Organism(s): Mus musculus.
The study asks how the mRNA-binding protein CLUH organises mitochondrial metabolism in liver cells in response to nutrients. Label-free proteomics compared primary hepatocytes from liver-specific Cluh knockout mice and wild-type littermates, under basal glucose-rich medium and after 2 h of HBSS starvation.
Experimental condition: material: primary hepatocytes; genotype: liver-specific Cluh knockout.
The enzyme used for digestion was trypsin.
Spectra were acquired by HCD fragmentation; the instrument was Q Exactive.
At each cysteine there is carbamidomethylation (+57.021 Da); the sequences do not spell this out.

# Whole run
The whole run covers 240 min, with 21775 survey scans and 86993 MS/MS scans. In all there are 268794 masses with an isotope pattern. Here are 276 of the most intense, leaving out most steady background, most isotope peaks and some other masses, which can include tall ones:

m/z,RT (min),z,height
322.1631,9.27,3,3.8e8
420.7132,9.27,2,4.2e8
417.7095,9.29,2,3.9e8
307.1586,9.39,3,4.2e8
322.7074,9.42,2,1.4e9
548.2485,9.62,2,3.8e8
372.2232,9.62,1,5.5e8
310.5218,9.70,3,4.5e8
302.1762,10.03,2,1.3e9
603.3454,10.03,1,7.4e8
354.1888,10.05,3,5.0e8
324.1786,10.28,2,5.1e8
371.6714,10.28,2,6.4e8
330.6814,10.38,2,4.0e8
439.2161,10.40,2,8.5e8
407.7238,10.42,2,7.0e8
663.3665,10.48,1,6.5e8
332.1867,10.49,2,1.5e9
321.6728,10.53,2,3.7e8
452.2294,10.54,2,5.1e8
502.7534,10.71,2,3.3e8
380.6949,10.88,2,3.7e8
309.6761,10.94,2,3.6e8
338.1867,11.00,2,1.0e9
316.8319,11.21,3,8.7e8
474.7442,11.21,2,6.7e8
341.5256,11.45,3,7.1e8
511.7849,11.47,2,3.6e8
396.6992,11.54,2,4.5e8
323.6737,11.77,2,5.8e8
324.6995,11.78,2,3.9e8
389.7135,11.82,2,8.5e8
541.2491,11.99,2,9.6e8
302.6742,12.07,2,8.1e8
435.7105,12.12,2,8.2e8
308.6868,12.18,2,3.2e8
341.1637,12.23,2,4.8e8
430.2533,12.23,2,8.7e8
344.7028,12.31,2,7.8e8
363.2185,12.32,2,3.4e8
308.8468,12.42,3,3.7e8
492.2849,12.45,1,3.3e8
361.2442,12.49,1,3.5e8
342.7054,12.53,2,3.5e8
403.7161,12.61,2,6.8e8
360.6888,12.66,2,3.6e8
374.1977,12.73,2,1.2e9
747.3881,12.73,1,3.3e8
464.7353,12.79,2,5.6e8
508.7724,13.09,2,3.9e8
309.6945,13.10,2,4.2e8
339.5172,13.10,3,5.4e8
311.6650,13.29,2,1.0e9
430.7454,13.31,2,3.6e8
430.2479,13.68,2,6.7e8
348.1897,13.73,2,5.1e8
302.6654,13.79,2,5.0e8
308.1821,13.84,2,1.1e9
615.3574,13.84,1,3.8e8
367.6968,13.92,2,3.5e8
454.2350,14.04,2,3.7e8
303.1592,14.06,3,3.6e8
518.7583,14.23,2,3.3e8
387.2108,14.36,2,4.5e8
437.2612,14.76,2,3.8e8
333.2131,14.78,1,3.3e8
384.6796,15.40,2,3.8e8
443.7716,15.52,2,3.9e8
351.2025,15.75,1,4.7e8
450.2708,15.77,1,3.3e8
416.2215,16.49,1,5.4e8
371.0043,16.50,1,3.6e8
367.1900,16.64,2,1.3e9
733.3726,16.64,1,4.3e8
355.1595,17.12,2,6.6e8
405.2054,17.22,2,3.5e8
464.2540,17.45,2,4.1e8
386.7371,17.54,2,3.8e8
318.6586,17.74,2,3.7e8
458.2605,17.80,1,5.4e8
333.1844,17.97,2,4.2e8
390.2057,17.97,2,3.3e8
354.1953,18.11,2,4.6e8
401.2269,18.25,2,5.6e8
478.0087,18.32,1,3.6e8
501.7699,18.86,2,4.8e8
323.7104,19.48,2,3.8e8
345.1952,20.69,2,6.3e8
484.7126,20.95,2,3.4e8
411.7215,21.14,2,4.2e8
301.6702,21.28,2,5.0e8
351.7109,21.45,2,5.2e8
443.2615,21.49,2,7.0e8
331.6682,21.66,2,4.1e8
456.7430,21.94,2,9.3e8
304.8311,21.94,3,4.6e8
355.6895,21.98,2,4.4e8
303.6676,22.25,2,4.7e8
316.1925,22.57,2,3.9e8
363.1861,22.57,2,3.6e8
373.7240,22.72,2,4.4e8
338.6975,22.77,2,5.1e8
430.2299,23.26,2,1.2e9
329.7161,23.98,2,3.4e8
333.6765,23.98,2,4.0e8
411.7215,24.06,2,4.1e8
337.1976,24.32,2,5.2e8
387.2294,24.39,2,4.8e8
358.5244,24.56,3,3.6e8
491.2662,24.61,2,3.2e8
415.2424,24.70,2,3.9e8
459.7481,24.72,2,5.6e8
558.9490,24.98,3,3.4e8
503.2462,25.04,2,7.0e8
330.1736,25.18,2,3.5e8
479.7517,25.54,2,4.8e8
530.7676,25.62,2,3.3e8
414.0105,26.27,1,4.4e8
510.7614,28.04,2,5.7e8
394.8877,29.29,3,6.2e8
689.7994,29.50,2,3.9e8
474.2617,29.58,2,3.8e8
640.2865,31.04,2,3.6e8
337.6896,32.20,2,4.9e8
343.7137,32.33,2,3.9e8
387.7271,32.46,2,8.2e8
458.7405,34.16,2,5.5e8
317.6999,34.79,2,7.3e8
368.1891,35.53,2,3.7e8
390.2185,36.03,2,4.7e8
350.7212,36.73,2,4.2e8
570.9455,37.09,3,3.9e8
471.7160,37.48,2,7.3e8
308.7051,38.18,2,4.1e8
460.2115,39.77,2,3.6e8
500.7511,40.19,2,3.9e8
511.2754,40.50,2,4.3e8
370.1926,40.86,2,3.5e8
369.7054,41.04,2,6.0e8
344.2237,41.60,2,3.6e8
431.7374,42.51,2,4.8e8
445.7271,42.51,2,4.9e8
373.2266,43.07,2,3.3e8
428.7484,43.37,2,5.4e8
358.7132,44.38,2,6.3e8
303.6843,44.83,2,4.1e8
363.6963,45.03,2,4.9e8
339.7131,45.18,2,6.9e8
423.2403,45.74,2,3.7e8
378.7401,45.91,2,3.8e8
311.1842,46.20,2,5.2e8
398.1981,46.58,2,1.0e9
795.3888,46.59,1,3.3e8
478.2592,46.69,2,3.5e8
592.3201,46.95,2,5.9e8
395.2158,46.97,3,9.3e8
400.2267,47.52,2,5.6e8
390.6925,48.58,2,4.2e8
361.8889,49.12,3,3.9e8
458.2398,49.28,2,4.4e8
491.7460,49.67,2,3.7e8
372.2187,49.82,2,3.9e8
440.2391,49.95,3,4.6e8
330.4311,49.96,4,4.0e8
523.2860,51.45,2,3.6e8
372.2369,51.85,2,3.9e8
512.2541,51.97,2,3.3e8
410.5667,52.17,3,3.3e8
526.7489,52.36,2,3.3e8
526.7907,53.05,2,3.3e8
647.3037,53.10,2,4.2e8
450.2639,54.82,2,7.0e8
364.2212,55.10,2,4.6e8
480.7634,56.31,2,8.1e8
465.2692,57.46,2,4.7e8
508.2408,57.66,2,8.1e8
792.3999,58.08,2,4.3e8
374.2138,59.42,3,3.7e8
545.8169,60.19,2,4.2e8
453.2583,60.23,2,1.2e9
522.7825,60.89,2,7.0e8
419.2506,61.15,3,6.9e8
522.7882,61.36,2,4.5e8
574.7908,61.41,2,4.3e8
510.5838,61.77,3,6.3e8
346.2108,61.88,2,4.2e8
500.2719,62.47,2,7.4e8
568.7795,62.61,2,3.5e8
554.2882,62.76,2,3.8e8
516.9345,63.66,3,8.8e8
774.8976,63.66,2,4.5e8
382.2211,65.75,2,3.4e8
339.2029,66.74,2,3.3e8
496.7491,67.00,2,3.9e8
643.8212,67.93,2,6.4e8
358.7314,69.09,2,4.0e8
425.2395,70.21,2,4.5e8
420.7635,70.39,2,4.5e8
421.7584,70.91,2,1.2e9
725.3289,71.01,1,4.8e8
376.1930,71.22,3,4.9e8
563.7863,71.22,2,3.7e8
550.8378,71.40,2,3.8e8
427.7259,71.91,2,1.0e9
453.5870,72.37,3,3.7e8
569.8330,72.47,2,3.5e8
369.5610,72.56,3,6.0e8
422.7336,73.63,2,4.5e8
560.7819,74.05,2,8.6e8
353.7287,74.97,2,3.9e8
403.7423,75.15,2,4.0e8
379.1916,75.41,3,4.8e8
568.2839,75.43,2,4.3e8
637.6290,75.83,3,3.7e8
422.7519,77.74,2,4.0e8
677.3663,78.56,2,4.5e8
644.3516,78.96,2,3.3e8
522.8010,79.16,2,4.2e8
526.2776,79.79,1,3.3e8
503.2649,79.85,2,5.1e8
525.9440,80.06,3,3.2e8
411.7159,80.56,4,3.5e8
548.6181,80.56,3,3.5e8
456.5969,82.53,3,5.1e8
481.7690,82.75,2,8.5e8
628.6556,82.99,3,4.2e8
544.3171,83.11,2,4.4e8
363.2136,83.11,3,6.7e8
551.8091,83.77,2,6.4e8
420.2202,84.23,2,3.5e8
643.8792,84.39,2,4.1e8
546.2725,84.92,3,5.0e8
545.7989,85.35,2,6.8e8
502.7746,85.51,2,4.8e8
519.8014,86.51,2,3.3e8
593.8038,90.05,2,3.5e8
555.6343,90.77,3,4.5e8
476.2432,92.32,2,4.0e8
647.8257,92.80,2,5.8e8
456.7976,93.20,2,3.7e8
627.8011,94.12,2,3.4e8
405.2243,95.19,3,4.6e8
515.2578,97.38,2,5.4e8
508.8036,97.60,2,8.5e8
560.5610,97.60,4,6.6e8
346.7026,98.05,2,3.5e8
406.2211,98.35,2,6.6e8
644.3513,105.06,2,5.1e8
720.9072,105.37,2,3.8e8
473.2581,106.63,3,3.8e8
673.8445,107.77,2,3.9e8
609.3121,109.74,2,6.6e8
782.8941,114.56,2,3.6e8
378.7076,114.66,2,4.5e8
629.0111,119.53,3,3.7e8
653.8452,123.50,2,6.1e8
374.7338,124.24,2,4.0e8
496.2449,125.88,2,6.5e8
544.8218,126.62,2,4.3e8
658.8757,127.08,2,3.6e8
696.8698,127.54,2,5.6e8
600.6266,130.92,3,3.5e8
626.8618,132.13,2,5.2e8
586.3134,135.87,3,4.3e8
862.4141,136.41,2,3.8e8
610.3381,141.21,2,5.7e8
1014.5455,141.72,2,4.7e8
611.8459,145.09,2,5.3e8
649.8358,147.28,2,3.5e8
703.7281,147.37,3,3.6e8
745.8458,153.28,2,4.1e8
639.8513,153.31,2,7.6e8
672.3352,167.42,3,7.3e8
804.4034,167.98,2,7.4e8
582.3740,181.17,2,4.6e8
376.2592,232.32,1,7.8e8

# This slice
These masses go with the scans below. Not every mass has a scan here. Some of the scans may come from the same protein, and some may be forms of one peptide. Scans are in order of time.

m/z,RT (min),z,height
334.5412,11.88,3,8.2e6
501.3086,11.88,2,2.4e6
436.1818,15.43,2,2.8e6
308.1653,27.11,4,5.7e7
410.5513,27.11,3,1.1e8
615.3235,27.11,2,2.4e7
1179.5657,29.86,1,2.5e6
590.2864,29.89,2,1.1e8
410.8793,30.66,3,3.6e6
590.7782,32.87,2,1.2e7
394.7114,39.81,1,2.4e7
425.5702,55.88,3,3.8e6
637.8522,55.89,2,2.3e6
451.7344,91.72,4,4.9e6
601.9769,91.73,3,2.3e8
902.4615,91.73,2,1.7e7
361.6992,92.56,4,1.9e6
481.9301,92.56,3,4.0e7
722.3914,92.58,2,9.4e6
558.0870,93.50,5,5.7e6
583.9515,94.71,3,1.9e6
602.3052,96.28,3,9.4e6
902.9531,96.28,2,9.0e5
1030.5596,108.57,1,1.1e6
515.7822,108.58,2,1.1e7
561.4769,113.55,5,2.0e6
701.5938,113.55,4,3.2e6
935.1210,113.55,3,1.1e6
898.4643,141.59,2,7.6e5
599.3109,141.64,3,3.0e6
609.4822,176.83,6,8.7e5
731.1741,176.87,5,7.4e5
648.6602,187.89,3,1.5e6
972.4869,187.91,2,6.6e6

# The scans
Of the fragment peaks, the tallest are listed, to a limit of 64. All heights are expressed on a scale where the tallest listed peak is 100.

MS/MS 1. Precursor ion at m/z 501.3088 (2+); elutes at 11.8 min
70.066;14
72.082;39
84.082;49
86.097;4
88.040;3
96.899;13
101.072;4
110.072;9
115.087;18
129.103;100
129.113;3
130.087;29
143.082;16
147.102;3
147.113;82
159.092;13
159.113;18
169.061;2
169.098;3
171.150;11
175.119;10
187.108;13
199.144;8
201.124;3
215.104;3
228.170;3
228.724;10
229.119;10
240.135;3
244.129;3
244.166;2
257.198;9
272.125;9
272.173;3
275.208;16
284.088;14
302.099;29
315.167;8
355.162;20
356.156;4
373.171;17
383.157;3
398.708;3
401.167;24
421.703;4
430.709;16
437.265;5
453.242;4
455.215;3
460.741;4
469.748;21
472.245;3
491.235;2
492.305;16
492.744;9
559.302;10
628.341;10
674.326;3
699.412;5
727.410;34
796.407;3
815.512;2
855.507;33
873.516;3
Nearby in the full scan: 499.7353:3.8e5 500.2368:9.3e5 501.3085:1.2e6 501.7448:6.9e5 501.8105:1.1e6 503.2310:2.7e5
Peptide: SVGREVVKK (prob. 98%)
Interpreted peaks:
72.082 → immonium V
84.082 → immonium K-17
129.103 → y1-18
129.113 → immonium R
130.087 → y1-17
147.113 → y1
159.113 → a2
169.098 → b2-18
187.108 → b2
244.129 → b3
257.198 → y2-18
275.208 → y2
492.305 → parent-18(2+)
628.341 → b6
699.412 → a7
727.410 → b7
815.512 → y7
855.507 → b8

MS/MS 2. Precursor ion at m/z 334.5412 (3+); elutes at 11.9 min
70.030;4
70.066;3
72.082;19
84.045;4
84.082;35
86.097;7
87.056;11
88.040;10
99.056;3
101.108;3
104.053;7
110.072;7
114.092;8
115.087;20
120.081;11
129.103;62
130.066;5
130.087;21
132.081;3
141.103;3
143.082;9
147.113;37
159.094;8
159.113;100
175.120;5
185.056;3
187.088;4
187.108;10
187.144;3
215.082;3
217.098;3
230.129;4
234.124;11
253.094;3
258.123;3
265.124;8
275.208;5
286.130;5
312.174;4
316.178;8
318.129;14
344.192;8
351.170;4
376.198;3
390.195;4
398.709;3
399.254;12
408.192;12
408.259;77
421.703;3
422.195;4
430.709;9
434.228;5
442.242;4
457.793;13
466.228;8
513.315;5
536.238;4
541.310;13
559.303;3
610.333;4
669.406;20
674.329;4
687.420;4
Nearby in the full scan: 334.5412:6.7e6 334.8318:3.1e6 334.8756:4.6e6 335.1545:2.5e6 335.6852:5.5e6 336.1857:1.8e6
The same neutral mass as scan 1, at another charge and at about the same time. Shared peaks include scan 1's b2, y1 and y2.
Peptide: SVGREVVKK (prob. 90%)
Interpreted peaks:
72.082 → immonium V
84.045 → immonium E-18
84.082 → immonium K-17
101.108 → immonium K
129.103 → y1-18
130.087 → y1-17
147.113 → y1
159.113 → a2
187.108 → b2
275.208 → y2
399.254 → y7-18(2+)
408.259 → y7(2+)
442.242 → internal-VGRE
457.793 → y8(2+)
610.333 → b6-18

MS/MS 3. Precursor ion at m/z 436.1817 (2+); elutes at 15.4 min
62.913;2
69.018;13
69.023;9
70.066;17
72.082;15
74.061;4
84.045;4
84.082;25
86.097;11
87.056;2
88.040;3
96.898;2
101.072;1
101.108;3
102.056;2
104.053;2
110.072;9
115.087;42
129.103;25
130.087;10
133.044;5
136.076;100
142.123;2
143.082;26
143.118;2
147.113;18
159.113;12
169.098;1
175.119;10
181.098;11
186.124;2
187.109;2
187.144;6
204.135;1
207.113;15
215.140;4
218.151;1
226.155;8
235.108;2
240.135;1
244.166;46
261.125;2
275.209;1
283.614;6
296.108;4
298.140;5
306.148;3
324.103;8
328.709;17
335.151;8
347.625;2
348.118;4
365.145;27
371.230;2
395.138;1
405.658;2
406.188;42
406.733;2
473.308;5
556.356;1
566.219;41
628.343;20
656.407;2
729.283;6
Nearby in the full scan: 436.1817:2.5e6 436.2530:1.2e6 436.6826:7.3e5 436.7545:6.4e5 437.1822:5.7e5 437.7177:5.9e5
Peptide: AAYCACR (prob. 98%)
Interpreted peaks:
115.087 → a2
133.044 → immonium C(cam)
136.076 → immonium Y
143.082 → b2
175.119 → y1
207.113 → internal-AY-28
235.108 → internal-AY
283.614 → y4(2+)
296.108 → internal-YC-28
306.148 → b3
324.103 → internal-YC
335.151 → y2
365.145 → y5(2+)
395.138 → internal-AYC
406.188 → y3
566.219 → y4
729.283 → y5

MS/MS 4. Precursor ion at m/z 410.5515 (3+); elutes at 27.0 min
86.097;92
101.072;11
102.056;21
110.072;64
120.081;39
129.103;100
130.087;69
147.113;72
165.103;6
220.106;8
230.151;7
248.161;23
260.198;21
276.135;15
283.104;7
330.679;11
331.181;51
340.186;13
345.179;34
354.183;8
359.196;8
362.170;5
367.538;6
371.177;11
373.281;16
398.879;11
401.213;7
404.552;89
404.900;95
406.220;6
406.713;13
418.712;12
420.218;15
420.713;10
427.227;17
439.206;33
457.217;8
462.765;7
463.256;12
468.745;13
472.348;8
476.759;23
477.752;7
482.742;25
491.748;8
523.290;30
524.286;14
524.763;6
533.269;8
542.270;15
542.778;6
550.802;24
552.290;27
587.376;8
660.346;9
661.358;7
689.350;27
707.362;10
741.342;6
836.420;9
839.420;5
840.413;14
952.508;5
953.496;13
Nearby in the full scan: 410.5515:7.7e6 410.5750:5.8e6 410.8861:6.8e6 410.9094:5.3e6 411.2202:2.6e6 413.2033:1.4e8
Peptide: EGNRIHFQTK (prob. 99%)
Interpreted peaks:
86.097 → immonium L/I
101.072 → immonium Q
102.056 → a1
110.072 → immonium H
120.081 → immonium F
129.103 → y1-18
130.087 → y1-17
147.113 → y1
220.106 → b4-18(2+)
230.151 → y2-18
248.161 → y2
276.135 → internal-FQ
283.104 → b3-18
330.679 → y5(2+)
345.179 → b6-18(2+)
354.183 → b6(2+)
359.196 → y3-17
367.538 → y9(3+)
404.552 → parent-18(3+)
418.712 → b7-18(2+)
439.206 → b4-18
457.217 → b4
482.742 → b8-18(2+)
491.748 → b8(2+)
523.290 → y4
533.269 → b9-18(2+)
542.270 → b9(2+)
550.802 → y9(2+)
552.290 → b5-18
660.346 → y5
689.350 → b6-18
707.362 → b6
836.420 → b7-18

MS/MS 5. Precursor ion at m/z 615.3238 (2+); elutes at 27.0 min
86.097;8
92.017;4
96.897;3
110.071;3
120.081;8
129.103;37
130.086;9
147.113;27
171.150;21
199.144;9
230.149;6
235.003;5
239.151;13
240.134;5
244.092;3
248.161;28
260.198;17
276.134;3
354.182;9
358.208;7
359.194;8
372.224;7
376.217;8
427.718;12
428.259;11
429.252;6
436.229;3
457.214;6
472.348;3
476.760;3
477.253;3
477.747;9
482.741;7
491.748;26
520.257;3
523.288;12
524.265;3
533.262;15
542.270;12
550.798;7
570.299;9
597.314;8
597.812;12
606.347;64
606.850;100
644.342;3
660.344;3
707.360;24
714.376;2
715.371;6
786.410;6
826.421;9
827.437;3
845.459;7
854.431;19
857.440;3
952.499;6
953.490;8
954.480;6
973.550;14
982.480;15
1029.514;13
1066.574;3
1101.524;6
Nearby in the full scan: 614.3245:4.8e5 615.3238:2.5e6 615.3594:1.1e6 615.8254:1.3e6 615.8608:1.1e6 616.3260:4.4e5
The same neutral mass as scan 4, in a different charge state and at about the same time. Shared peaks include scan 4's b6(2+), b8(2+), b9(2+), y1, y2, y4, y5 and y9(2+).
Peptide: EGNRIHFQTK (prob. 99%)
Interpreted peaks:
86.097 → immonium L/I
110.071 → immonium H
120.081 → immonium F
129.103 → y1-18
130.086 → y1-17
147.113 → y1
230.149 → y2-18
248.161 → y2
354.182 → b6(2+)
358.208 → y3-18
359.194 → y3-17
376.217 → y3
427.718 → b7(2+)
457.214 → b4
482.741 → b8-18(2+)
491.748 → b8(2+)
523.288 → y4
533.262 → b9-18(2+)
542.270 → b9(2+)
550.798 → y9(2+)
570.299 → b5
660.344 → y5
707.360 → b6
854.431 → b7
982.480 → b8

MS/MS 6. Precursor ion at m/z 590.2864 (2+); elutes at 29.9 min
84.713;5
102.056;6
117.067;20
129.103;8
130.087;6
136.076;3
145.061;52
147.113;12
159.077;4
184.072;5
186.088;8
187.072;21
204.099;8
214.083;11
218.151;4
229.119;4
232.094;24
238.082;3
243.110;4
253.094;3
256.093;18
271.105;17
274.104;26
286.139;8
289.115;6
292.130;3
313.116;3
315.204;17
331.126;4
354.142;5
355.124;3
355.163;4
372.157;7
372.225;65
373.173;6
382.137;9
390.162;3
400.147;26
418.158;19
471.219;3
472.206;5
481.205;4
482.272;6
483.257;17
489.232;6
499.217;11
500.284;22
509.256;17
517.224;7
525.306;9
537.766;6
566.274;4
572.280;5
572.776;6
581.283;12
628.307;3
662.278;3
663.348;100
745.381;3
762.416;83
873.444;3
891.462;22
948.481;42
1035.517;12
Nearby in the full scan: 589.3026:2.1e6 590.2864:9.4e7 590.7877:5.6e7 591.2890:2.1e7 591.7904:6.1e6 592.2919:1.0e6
Peptide: SGSGEVYQGPAK (prob. 99%)
Interpreted peaks:
102.056 → immonium E
117.067 → a2
129.103 → y1-18
130.087 → y1-17
136.076 → immonium Y
145.061 → b2
147.113 → y1
159.077 → internal-GE-28
186.088 → internal-QG
187.072 → internal-GE
204.099 → a3
214.083 → b3-18
218.151 → y2
229.119 → internal-EV
232.094 → b3
256.093 → internal-SGE-18
271.105 → b4-18
274.104 → internal-SGE
286.139 → internal-GEV
289.115 → b4
292.130 → internal-YQ
315.204 → y3
331.126 → internal-GSGE
372.225 → y4
373.173 → internal-SGEV
390.162 → a5
400.147 → b5-18
418.158 → b5
483.257 → y5-17
489.232 → a6
499.217 → b6-18
500.284 → y5
509.256 → y10-18(2+)
517.224 → b6
537.766 → y11-18(2+)
581.283 → parent-18(2+)
662.278 → b7-18
663.348 → y6
762.416 → y7
873.444 → y8-18
891.462 → y8
948.481 → y9
1035.517 → y10

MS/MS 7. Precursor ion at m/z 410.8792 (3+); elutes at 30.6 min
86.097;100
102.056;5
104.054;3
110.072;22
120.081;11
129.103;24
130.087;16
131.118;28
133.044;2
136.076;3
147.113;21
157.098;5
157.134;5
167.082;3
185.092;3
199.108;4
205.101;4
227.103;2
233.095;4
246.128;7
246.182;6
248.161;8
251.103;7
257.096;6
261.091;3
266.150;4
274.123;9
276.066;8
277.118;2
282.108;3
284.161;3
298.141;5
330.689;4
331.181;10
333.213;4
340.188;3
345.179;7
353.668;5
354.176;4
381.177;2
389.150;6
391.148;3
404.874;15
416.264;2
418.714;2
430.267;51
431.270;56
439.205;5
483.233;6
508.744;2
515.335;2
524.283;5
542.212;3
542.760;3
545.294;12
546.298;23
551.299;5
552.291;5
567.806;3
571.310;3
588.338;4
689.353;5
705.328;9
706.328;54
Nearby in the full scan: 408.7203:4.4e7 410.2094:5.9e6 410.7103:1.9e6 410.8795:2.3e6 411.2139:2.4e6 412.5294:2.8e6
Relative to scan 5, this peptide measures about 0.98 Da heavier. Shared peaks include scan 5's b6(2+), y1 and y2. Moved by the same mass, divided by the ion's charge: scan 5's b9(2+) to 542.760, y9(2+) to 551.299.
Peptide: EGNRIHFQ(deam)TK (prob. 55%) or another sequence or form (prob. 45%)
Interpreted peaks:
86.097 → immonium L/I
102.056 → a1
110.072 → immonium H
120.081 → immonium F
129.103 → y1-18
130.087 → y1-17
147.113 → y1
248.161 → y2
345.179 → b6-18(2+)
354.176 → b6(2+)
404.874 → parent-18(3+)
418.714 → b7-18(2+)
439.205 → b4-18
483.233 → b8-18(2+)
542.760 → b9(2+)
551.299 → y9(2+)
552.291 → b5-18
689.353 → b6-18

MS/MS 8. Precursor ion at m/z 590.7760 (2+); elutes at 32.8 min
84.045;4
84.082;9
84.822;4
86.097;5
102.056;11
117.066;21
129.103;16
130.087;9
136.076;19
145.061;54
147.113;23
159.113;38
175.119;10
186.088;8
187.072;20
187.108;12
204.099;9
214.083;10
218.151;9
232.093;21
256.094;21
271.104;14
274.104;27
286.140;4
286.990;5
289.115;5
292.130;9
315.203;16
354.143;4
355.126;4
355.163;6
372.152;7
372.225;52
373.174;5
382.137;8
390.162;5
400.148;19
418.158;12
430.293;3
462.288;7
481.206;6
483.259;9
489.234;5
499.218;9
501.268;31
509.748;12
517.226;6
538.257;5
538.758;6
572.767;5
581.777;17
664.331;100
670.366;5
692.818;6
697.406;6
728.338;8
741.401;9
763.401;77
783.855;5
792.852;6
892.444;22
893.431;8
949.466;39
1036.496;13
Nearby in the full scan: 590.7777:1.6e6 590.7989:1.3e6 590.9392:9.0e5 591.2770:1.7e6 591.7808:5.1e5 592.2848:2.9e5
Compared with scan 6, the neutral mass is about 0.98 Da heavier. Recurring here: scan 6's b3, b4, b5, b6, y1, y2, y3 and y4. Moved by the same mass: that scan's y5 to 501.268, y6 to 664.331, y7 to 763.401, y8 to 892.444, y9 to 949.466.
Peptide: SGSGEVYQ(deam)GPAK (prob. 99%)
Interpreted peaks:
84.045 → immonium E-18
84.082 → immonium K-17
102.056 → immonium E
117.066 → a2
129.103 → y1-18
130.087 → y1-17
136.076 → immonium Y
145.061 → b2
147.113 → y1
187.072 → internal-GE
204.099 → a3
214.083 → b3-18
218.151 → y2
232.093 → b3
256.094 → internal-SGE-18
271.104 → b4-18
274.104 → internal-SGE
286.140 → internal-GEV
289.115 → b4
315.203 → y3
355.163 → internal-Q(deam)GPA
372.225 → y4
373.174 → internal-SGEV
390.162 → a5
400.148 → b5-18
418.158 → b5
489.234 → a6
499.218 → b6-18
501.268 → y5
509.748 → y10-18(2+)
517.226 → b6
538.257 → y11-18(2+)
538.758 → y11-18(2+)+i
581.777 → parent-18(2+)
664.331 → y6
763.401 → y7
892.444 → y8
949.466 → y9
1036.496 → y10

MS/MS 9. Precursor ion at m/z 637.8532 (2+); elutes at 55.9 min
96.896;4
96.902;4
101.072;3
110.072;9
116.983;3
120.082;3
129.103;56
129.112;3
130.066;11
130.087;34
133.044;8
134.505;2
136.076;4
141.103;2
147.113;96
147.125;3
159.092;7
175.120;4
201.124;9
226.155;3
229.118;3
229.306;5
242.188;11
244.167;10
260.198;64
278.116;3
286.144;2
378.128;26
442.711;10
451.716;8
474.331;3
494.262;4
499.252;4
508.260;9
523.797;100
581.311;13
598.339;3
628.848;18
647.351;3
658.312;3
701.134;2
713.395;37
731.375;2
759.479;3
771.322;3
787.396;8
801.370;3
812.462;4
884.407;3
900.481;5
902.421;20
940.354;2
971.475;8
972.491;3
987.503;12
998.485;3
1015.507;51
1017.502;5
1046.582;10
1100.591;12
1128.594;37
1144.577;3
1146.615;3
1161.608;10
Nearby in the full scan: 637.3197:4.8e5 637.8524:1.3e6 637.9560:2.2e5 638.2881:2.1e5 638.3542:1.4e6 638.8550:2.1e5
Peptide: IDGTERETILK (prob. 99%)
Interpreted peaks:
129.103 → y1-18
130.087 → y1-17
147.113 → y1
201.124 → a2
229.118 → b2
242.188 → y2-18
260.198 → y2
286.144 → b3
442.711 → b8-18(2+)
451.716 → b8(2+)
474.331 → y4
499.252 → b9-18(2+)
508.260 → b9(2+)
523.797 → y9(2+)
581.311 → y10(2+)
628.848 → parent-18(2+)
759.479 → y6
801.370 → b7
884.407 → b8-18
902.421 → b8
998.485 → b9-17
1015.507 → b9
1046.582 → y9
1100.591 → a10
1128.594 → b10
1144.577 → y10-17
1161.608 → y10

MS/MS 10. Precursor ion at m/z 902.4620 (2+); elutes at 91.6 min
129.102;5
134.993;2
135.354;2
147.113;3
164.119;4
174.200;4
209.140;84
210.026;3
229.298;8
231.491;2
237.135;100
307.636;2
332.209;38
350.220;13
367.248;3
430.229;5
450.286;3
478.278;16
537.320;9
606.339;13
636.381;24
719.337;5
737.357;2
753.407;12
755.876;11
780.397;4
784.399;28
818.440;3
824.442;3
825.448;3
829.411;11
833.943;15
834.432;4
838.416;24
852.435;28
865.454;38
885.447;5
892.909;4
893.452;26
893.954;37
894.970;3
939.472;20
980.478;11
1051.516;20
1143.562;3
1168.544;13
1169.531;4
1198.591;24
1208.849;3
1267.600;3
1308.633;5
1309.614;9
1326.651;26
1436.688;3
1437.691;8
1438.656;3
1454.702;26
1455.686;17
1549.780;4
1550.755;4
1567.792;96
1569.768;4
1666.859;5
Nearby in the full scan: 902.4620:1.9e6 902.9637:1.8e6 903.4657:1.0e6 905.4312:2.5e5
Peptide: HVLQQFADNDVSRFK (prob. 99%)
Interpreted peaks:
129.102 → y1-18
147.113 → y1
209.140 → a2
237.135 → b2
332.209 → b3-18
350.220 → b3
450.286 → y3
478.278 → b4
537.320 → y4
606.339 → b5
636.381 → y5
719.337 → y12-17(2+)
753.407 → b6
755.876 → b13(2+)
784.399 → y13(2+)
824.442 → b7
829.411 → b14(2+)
833.943 → y14(2+)
865.454 → y7
893.452 → parent-18(2+)
893.954 → parent-17(2+)
939.472 → b8
980.478 → y8
1051.516 → y9
1168.544 → b10
1198.591 → y10
1267.600 → b11
1308.633 → y11-18
1309.614 → y11-17
1326.651 → y11
1436.688 → y12-18
1437.691 → y12-17
1454.702 → y12
1549.780 → y13-18
1550.755 → y13-17
1567.792 → y13
1666.859 → y14

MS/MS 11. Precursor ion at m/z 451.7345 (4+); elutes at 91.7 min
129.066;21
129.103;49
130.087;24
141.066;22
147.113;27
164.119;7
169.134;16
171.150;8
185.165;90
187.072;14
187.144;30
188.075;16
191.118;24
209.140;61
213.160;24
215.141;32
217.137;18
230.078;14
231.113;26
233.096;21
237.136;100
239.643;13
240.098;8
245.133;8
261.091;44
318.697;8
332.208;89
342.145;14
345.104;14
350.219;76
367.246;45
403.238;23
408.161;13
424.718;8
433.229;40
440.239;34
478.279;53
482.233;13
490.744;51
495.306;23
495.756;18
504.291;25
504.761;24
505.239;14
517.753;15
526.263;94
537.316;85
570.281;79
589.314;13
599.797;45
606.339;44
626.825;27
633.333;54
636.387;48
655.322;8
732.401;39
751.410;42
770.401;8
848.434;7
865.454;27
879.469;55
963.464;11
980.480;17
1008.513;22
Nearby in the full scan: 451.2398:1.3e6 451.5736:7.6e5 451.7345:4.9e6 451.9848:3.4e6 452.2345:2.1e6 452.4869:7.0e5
The same neutral mass as scan 10, at another charge and at about the same time. Recurring here: that scan's b3, b4, b5, y1, y4, y5, y7 and y8.
Peptide: HVLQQFADNDVSRFK (prob. 99%)
Interpreted peaks:
129.103 → y1-18
130.087 → y1-17
147.113 → y1
187.072 → internal-AD
209.140 → a2
230.078 → internal-DN
237.136 → b2
239.643 → b4(2+)
318.697 → y5(2+)
332.208 → b3-18
345.104 → internal-DND
350.219 → b3
424.718 → y7-17(2+)
433.229 → y7(2+)
478.279 → b4
482.233 → y8-17(2+)
490.744 → y8(2+)
517.753 → y9-17(2+)
526.263 → y9(2+)
537.316 → y4
589.314 → b5-17
599.797 → y10(2+)
606.339 → b5
636.387 → y5
751.410 → y6
848.434 → y7-17
865.454 → y7
963.464 → y8-17
980.480 → y8
Likely interfering peptide: VLMEFVENSRK [z=3] - b2 213.160, y4 504.291, y5 633.333, y6 732.401, y7 879.469, y8 1008.513

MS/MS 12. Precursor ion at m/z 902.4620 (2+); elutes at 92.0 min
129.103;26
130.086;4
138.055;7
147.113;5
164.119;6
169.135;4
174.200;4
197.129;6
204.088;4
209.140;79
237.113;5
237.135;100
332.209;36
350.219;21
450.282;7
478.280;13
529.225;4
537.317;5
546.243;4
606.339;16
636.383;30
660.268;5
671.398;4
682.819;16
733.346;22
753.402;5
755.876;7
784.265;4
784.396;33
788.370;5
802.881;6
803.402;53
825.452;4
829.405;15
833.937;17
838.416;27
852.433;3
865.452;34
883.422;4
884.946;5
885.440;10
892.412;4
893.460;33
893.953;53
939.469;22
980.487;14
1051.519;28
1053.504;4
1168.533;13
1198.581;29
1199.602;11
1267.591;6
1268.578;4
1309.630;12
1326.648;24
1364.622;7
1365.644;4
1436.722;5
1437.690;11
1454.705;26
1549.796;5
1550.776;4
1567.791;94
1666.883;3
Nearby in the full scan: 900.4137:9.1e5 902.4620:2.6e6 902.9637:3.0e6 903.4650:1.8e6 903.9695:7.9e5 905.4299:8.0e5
Same precursor as scan 10 and at about the same time. The peaks in common include scan 10's y9, y10, y11, y12, y13, y13(2+), y14 and y14(2+).
Peptide: HVLQQFADNDVSRFK (prob. 99%)
Interpreted peaks:
129.103 → y1-18
130.086 → y1-17
147.113 → y1
209.140 → a2
237.135 → b2
332.209 → b3-18
350.219 → b3
450.282 → y3
478.280 → b4
537.317 → y4
606.339 → b5
636.383 → y5
753.402 → b6
755.876 → b13(2+)
784.396 → y13(2+)
829.405 → b14(2+)
833.937 → y14(2+)
865.452 → y7
893.460 → parent-18(2+)
893.953 → parent-17(2+)
939.469 → b8
980.487 → y8
1051.519 → y9
1053.504 → b9
1168.533 → b10
1198.581 → y10
1267.591 → b11
1309.630 → y11-17
1326.648 → y11
1437.690 → y12-17
1454.705 → y12
1549.796 → y13-18
1550.776 → y13-17
1567.791 → y13
1666.883 → y14

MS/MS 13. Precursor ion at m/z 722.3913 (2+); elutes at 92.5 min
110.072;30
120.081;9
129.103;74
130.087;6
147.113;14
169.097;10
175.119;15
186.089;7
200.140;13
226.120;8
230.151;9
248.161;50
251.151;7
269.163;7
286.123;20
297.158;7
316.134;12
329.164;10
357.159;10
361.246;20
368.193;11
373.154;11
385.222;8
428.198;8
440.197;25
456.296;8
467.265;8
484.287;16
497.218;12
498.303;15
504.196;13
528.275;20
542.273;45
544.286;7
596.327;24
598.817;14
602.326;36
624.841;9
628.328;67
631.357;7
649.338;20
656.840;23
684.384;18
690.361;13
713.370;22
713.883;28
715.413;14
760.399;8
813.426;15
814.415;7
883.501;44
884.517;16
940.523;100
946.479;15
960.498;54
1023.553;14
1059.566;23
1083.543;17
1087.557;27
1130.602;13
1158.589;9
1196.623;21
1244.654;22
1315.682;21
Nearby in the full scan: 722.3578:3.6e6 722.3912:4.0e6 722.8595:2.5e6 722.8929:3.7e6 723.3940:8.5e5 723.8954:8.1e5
Peptide: KANAVFEWHITK (prob. 99%)
Interpreted peaks:
110.072 → immonium H
120.081 → immonium F
129.103 → y1-18
130.087 → y1-17
147.113 → y1
186.089 → internal-AN
200.140 → b2
230.151 → y2-18
248.161 → y2
251.151 → internal-HI
297.158 → b3-17
361.246 → y3
368.193 → b4-17
385.222 → b4
456.296 → a5
467.265 → b5-17
484.287 → b5
498.303 → y4
542.273 → b9(2+)
598.817 → b10(2+)
631.357 → b6
649.338 → b11(2+)
684.384 → y5
713.883 → parent-17(2+)
760.399 → b7
813.426 → y6
946.479 → b8
960.498 → y7
1059.566 → y8
1083.543 → b9
1130.602 → y9
1196.623 → b10
1244.654 → y10
1315.682 → y11
Likely interfering peptide: MGPAM(ox)GPALGAGIER [z=2] - y1 175.119, b3 286.123, b4 357.159, b5 504.196, y6 602.326, y7 715.413, y9 883.501, y10 940.523, y11 1087.557, y12 1158.589

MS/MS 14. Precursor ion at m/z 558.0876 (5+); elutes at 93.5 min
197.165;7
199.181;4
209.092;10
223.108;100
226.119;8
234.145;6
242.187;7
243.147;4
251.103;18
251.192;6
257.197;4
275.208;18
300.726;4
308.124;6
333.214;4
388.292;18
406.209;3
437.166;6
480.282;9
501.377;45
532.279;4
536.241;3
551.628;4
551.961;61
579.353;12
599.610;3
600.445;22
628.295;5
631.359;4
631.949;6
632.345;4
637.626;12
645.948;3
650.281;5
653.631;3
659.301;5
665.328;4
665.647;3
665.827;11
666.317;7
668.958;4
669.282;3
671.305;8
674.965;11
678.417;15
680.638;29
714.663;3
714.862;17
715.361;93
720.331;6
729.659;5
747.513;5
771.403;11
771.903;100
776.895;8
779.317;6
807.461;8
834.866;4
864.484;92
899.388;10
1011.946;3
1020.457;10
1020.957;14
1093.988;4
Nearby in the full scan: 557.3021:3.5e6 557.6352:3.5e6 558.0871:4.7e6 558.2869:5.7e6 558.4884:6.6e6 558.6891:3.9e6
Peptide: no reliable match

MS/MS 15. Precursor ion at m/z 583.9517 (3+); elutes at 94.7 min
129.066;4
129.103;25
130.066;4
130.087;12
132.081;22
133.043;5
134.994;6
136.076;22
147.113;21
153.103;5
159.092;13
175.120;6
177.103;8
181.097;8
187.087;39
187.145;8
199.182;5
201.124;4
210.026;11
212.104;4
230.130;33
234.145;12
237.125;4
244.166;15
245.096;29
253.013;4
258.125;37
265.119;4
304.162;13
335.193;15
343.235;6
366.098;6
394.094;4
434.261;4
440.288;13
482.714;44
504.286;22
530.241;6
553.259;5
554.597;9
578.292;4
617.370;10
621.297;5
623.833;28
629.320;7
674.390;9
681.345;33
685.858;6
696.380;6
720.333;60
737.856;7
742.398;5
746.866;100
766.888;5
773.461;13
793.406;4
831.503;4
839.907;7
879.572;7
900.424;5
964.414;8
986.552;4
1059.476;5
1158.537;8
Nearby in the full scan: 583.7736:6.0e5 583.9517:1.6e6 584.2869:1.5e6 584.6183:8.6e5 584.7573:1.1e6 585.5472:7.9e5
Peptide: AWMDGSHRDIFVTSK (prob. 99%)
Interpreted peaks:
129.103 → y1-18
130.087 → y1-17
147.113 → y1
230.130 → a2
234.145 → y2
258.125 → b2
335.193 → y3
434.261 → y4
623.833 → y11(2+)
681.345 → y12(2+)
737.856 → y13-18(2+)
746.866 → y13(2+)
839.907 → y14(2+)

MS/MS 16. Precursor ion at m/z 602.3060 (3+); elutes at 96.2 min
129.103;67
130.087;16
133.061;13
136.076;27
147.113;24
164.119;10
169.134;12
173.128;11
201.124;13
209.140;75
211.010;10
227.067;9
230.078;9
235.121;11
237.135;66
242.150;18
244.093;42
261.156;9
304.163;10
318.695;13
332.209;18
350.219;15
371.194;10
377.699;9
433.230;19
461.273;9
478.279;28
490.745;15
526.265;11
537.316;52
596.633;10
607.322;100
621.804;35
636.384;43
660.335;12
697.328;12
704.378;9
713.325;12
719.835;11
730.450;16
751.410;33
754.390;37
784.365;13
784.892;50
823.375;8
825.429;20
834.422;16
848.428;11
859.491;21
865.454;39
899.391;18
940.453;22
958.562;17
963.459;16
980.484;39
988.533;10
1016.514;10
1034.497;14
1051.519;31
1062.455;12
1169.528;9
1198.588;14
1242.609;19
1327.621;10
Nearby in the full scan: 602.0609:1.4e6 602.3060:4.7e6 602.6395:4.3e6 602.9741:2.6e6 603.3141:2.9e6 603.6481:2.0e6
Against scan 10, the neutral mass is about 0.99 Da heavier. Recurring here: scan 10's b4, y1, y4, y5, y7, y8, y9 and y10. Shifted by that mass: scan 10's b5 to 607.322, b6 to 754.390, b7 to 825.429, b8 to 940.453, b10 to 1169.528.
Peptide: HVLQQ(deam)FADNDVSRFK (prob. 98%)
Interpreted peaks:
129.103 → y1-18
130.087 → y1-17
147.113 → y1
209.140 → a2
230.078 → internal-DN
237.135 → b2
242.150 → internal-LQ
304.163 → b5(2+)
318.695 → y5(2+)
332.209 → b3-18
350.219 → b3
371.194 → internal-LQQ(deam)
377.699 → b6(2+)
433.230 → y7(2+)
478.279 → b4
490.745 → y8(2+)
526.265 → y9(2+)
537.316 → y4
596.633 → parent-17(3+)
607.322 → b5
636.384 → y5
719.835 → y12-17(2+)
751.410 → y6
754.390 → b6
784.892 → y13(2+)
825.429 → b7
834.422 → y14(2+)
848.428 → y7-17
865.454 → y7
940.453 → b8
963.459 → y8-17
980.484 → y8
1034.497 → y9-17
1051.519 → y9
1169.528 → b10
1198.588 → y10
1327.621 → y11

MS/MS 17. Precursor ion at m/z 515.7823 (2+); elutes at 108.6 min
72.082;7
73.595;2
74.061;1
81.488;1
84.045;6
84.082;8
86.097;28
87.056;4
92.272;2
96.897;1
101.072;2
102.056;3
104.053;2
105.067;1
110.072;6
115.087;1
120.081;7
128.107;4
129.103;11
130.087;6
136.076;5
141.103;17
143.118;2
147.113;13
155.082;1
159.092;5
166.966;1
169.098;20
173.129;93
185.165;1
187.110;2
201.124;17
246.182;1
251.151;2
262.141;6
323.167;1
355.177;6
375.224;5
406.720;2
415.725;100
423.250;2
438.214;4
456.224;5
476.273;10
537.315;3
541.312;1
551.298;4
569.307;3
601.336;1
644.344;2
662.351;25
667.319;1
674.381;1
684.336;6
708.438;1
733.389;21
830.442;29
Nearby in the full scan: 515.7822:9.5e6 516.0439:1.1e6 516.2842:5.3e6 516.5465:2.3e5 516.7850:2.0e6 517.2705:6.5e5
Peptide: SIPAWTLDK (prob. 99%)
Interpreted peaks:
74.061 → immonium T
84.082 → immonium K-17
86.097 → immonium L/I
129.103 → y1-18
130.087 → y1-17
141.103 → internal-PA-28
147.113 → y1
159.092 → immonium W
169.098 → internal-PA
173.129 → a2
201.124 → b2
262.141 → y2
323.167 → y5-17(2+)
355.177 → internal-PAW
375.224 → y3
406.720 → y7-18(2+)
415.725 → y7(2+)
456.224 → internal-PAWT
476.273 → y4
569.307 → internal-PAWTL
644.344 → y5-18
662.351 → y5
684.336 → internal-PAWTLD
733.389 → y6
830.442 → y7

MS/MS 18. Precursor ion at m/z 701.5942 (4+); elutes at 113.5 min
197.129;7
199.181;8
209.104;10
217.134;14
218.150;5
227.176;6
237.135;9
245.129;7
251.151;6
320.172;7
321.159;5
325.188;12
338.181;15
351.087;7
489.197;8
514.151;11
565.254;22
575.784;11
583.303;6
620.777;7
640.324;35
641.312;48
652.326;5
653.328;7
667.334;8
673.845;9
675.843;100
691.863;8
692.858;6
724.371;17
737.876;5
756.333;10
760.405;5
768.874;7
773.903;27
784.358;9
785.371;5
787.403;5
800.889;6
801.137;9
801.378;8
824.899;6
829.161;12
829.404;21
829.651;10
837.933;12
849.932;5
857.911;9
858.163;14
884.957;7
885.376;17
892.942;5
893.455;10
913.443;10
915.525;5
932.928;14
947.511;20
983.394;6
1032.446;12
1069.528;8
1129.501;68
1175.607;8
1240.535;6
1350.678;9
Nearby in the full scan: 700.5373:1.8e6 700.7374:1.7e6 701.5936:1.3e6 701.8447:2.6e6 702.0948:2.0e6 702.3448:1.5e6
Peptide: SIHLSDERNLNAPVQPFEDPEHMK (prob. 99%)
Interpreted peaks:
197.129 → internal-PV
217.134 → b4-18(2+)
245.129 → internal-PF
251.151 → internal-IH
320.172 → b3-18
321.159 → y5(2+)
325.188 → internal-PVQ
338.181 → b3
489.197 → internal-PFED
565.254 → y9(2+)
583.303 → b10(2+)
640.324 → b11(2+)
641.312 → y5
653.328 → b6
667.334 → b12-17(2+)
675.843 → b12(2+)
724.371 → b13(2+)
756.333 → y6
773.903 → b14(2+)
837.933 → b15(2+)
885.376 → y7
1032.446 → y8
1129.501 → y9
1240.535 → y10-17
1350.678 → b12

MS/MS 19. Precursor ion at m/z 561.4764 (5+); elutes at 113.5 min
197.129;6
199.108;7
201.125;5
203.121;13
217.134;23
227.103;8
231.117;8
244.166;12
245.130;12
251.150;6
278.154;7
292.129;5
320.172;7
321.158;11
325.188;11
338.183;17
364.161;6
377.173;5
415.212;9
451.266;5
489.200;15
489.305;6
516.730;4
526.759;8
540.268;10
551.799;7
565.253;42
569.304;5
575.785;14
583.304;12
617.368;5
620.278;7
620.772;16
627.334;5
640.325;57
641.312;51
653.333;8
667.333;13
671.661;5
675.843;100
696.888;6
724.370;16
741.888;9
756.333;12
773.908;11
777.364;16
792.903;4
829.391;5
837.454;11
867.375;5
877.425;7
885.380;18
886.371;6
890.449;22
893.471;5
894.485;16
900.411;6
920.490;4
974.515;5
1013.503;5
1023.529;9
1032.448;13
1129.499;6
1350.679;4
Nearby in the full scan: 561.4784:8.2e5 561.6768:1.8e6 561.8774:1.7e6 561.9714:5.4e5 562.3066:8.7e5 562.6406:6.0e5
The same neutral mass as scan 18, in a different charge state and at about the same time. The peaks in common include scan 18's b14(2+), y5, y5(2+), y6, y7, y8, y9 and y9(2+).
Peptide: SIHLSDERNLNAPVQPFEDPEHMK (prob. 99%)
Interpreted peaks:
197.129 → internal-PV
199.108 → internal-PE-28
201.125 → b2
217.134 → b4-18(2+)
227.103 → internal-PE
245.130 → internal-PF
251.150 → internal-IH
278.154 → y2
320.172 → b3-18
321.158 → y5(2+)
325.188 → internal-PVQ
338.183 → b3
364.161 → internal-PEH
377.173 → y9(3+)
415.212 → y3
451.266 → b4
489.200 → internal-PFED
516.730 → y8(2+)
526.759 → b9(2+)
565.253 → y9(2+)
583.304 → b10(2+)
620.278 → y10-18(2+)
620.772 → y10-17(2+)
640.325 → b11(2+)
641.312 → y5
653.333 → b6
667.333 → b12-17(2+)
675.843 → b12(2+)
724.370 → b13(2+)
756.333 → y6
773.908 → b14(2+)
867.375 → y7-18
885.380 → y7
1032.448 → y8
1129.499 → y9
1350.679 → b12

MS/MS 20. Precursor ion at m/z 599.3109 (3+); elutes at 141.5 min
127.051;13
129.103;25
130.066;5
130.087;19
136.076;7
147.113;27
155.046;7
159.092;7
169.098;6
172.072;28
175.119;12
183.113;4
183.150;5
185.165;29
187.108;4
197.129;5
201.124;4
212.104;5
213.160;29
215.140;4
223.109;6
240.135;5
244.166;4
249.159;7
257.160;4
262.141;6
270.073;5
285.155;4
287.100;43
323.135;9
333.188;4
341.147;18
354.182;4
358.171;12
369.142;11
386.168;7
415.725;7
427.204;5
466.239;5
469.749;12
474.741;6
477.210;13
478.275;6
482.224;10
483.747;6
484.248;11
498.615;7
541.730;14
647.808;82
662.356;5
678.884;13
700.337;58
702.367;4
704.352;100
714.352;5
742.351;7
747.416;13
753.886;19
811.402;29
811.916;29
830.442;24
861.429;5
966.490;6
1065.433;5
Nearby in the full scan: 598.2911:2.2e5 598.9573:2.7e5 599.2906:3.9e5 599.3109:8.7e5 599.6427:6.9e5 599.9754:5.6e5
Against scan 17, this peptide measures about 765.36 Da heavier. The peaks in common include scan 17's y1, y2, y5, y7 and y7(2+). Moved by the same mass: scan 17's b2 to 966.490 (b8 here).
Peptide: (ac)-MEHGLRSIPAWTLDK (prob. 99%)
Interpreted peaks:
129.103 → y1-18
130.087 → y1-17
147.113 → y1
159.092 → immonium W
262.141 → y2
415.725 → y7(2+)
427.204 → b7(2+)
474.741 → b8-18(2+)
483.747 → b8(2+)
498.615 → y13(3+)
662.356 → y5
678.884 → y12(2+)
747.416 → y13(2+)
830.442 → y7
966.490 → b8

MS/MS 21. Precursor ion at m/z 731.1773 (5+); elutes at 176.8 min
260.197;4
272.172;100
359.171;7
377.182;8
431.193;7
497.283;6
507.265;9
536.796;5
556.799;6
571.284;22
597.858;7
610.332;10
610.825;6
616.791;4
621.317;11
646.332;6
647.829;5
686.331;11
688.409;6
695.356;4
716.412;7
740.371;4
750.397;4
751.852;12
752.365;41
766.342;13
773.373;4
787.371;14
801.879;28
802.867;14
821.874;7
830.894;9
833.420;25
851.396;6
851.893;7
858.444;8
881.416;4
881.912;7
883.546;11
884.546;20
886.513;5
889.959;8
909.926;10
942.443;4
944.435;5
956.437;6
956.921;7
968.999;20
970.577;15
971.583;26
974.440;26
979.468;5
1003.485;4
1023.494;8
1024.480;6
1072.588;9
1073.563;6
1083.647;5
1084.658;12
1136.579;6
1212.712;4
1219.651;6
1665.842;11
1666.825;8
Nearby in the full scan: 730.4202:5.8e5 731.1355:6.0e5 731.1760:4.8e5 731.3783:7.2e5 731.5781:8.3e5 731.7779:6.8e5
Peptide: LSAPHLHQEVEFDVLPAFDVLGHVNTSSKPDPR (prob. 60%) or another sequence or form (prob. 40%)
Interpreted peaks:
272.172 → y2
431.193 → internal-PAFD
507.265 → b9(2+)
556.799 → b10(2+)
621.317 → b11(2+)
646.332 → y18(3+)
647.829 → y12(2+)
686.331 → b12-17(2+)
752.365 → b13(2+)
858.444 → b15(2+)
968.999 → y18(2+)

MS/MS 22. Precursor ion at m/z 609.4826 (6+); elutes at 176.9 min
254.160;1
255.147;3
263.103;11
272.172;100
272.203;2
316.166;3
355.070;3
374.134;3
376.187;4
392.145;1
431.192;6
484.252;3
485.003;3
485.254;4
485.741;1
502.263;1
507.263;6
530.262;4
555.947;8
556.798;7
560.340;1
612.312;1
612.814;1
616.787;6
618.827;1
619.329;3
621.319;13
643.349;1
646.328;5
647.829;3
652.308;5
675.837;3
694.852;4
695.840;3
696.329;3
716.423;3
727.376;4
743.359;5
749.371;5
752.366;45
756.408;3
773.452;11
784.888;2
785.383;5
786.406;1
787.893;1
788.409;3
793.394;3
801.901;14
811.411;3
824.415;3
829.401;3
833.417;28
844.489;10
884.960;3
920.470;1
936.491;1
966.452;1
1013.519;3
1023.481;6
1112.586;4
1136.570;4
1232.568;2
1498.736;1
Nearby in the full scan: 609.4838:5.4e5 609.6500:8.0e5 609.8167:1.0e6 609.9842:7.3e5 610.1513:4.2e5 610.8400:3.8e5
Peptide: LSAPHLHQEVEFDVLPAFDVLGHVNTSSKPDPR (prob. 99%)
Interpreted peaks:
254.160 → y2-18
255.147 → y2-17
263.103 → internal-FD
272.172 → y2
316.166 → internal-PAF
374.134 → internal-EFD-18
376.187 → internal-VEF
392.145 → internal-EFD
431.192 → internal-PAFD
484.252 → y4
507.263 → b9(2+)
530.262 → internal-PAFDV
556.798 → b10(2+)
612.312 → b11-18(2+)
612.814 → b11-18(2+)+i
621.319 → b11(2+)
643.349 → internal-PAFDVL
646.328 → y18(3+)
647.829 → y12(2+)
694.852 → b12(2+)
743.359 → b13-18(2+)
752.366 → b13(2+)
756.408 → b7
786.406 → y7
793.394 → b14-17(2+)
801.901 → b14(2+)
811.411 → y15(2+)
884.960 → y16(2+)
920.470 → y17(2+)
1013.519 → b9
1112.586 → b10

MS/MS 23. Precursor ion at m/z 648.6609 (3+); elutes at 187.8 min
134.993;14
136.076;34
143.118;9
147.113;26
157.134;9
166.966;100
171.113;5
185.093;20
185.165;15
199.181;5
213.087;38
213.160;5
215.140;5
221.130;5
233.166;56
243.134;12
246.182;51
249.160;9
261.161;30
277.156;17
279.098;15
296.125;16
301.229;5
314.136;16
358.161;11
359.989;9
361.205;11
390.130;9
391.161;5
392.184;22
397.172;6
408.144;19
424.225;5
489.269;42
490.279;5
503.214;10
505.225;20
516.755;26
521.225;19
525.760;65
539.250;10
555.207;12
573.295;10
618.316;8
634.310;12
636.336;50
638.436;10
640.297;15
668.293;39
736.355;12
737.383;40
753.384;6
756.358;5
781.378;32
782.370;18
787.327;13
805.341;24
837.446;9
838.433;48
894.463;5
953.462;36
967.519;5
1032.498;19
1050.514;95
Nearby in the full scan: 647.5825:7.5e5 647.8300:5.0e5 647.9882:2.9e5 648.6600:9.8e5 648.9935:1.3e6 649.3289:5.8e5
Peptide: FIEDYLLPDTTFGADVK (prob. 99%)
Interpreted peaks:
136.076 → immonium Y
147.113 → y1
185.093 → internal-PD-28
213.087 → internal-PD
215.140 → internal-IE-28
233.166 → a2
243.134 → internal-IE
246.182 → y2
249.160 → internal-YL-28
261.161 → b2
277.156 → internal-YL
279.098 → internal-DY
296.125 → internal-PDT-18
314.136 → internal-PDT
358.161 → internal-IED
361.205 → y3
390.130 → internal-EDY-18
391.161 → internal-FGAD
392.184 → internal-DYL
408.144 → internal-EDY
489.269 → y5
516.755 → y10-18(2+)
521.225 → internal-IEDY
525.760 → y10(2+)
573.295 → y11-18(2+)
636.336 → y6
640.297 → a5
668.293 → b5
737.383 → y7
753.384 → a6
781.378 → b6
838.433 → y8
894.463 → b7
953.462 → y9
1032.498 → y10-18
1050.514 → y10

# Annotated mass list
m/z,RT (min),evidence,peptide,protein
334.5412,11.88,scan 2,SVGREVVKK,Hsd17b4
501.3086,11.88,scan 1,SVGREVVKK,Hsd17b4
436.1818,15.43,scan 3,AAYCACR,Lrp1
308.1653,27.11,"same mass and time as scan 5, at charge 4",EGNRIHFQTK,Hsd17b4
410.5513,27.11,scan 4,EGNRIHFQTK,Hsd17b4
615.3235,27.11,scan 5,EGNRIHFQTK,Hsd17b4
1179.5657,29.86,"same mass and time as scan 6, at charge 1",SGSGEVYQGPAK,Hsd17b4
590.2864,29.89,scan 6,SGSGEVYQGPAK,Hsd17b4
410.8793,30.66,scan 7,EGNRIHFQ(deam)TK (uncertain),"Hsd17b4, if the peptide is right"
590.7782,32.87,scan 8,SGSGEVYQ(deam)GPAK,Hsd17b4
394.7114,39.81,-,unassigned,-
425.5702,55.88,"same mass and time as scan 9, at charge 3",IDGTERETILK,Lrp1 (or a close relative)
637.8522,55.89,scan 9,IDGTERETILK,Lrp1 (or a close relative)
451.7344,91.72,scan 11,HVLQQFADNDVSRFK,Hsd17b4
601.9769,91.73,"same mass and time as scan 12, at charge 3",HVLQQFADNDVSRFK,Hsd17b4
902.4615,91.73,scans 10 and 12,HVLQQFADNDVSRFK,Hsd17b4
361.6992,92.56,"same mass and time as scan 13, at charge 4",KANAVFEWHITK,Hsd17b4
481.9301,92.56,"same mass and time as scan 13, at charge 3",KANAVFEWHITK,Hsd17b4
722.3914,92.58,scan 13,KANAVFEWHITK,Hsd17b4
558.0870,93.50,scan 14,unassigned,-
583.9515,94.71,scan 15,AWMDGSHRDIFVTSK,Lrp1
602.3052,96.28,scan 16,HVLQQ(deam)FADNDVSRFK,Hsd17b4
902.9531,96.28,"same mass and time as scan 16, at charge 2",HVLQQ(deam)FADNDVSRFK,Hsd17b4
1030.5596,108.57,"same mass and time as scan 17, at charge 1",SIPAWTLDK,Oas1a
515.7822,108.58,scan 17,SIPAWTLDK,Oas1a
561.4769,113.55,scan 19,SIHLSDERNLNAPVQPFEDPEHMK,Lrp1
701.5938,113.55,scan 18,SIHLSDERNLNAPVQPFEDPEHMK,Lrp1
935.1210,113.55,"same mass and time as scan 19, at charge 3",SIHLSDERNLNAPVQPFEDPEHMK,Lrp1
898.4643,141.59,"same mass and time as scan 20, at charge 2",(ac)-MEHGLRSIPAWTLDK,Oas1a
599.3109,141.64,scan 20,(ac)-MEHGLRSIPAWTLDK,Oas1a
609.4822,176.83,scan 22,LSAPHLHQEVEFDVLPAFDVLGHVNTSSKPDPR,Oas1a
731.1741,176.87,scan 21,LSAPHLHQEVEFDVLPAFDVLGHVNTSSKPDPR (uncertain),"Oas1a, if the peptide is right"
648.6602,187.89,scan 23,FIEDYLLPDTTFGADVK,Oas1a
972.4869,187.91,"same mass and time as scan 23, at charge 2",FIEDYLLPDTTFGADVK,Oas1a

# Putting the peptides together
- Scans 1, 2, 4, 5, 6, 8, 10, 11, 12, 13 and 16: 5 peptides of Peroxisomal multifunctional enzyme type 2 (Hsd17b4, P51660). These scans cover residues 542-556, 579-588, 636-655 and 669-680 of its 735 residues. Scan 7 may belong here too.
- Scans 3, 9, 15, 18 and 19: 4 peptides of Prolow-density lipoprotein receptor-related protein 1 (Lrp1, Q91ZX7). These scans cover residues 589-599, 683-697, 2212-2235 and 3805-3811 of its 4545 residues. 1 of the peptides could also come from a close relative.
- Scans 17, 20, 22 and 23: 4 peptides of 2'-5'-oligoadenylate synthase 1A (Oas1a, P11928). These scans cover residues 1-32 and 137-169 of its 367 residues. Scan 21 may belong here too.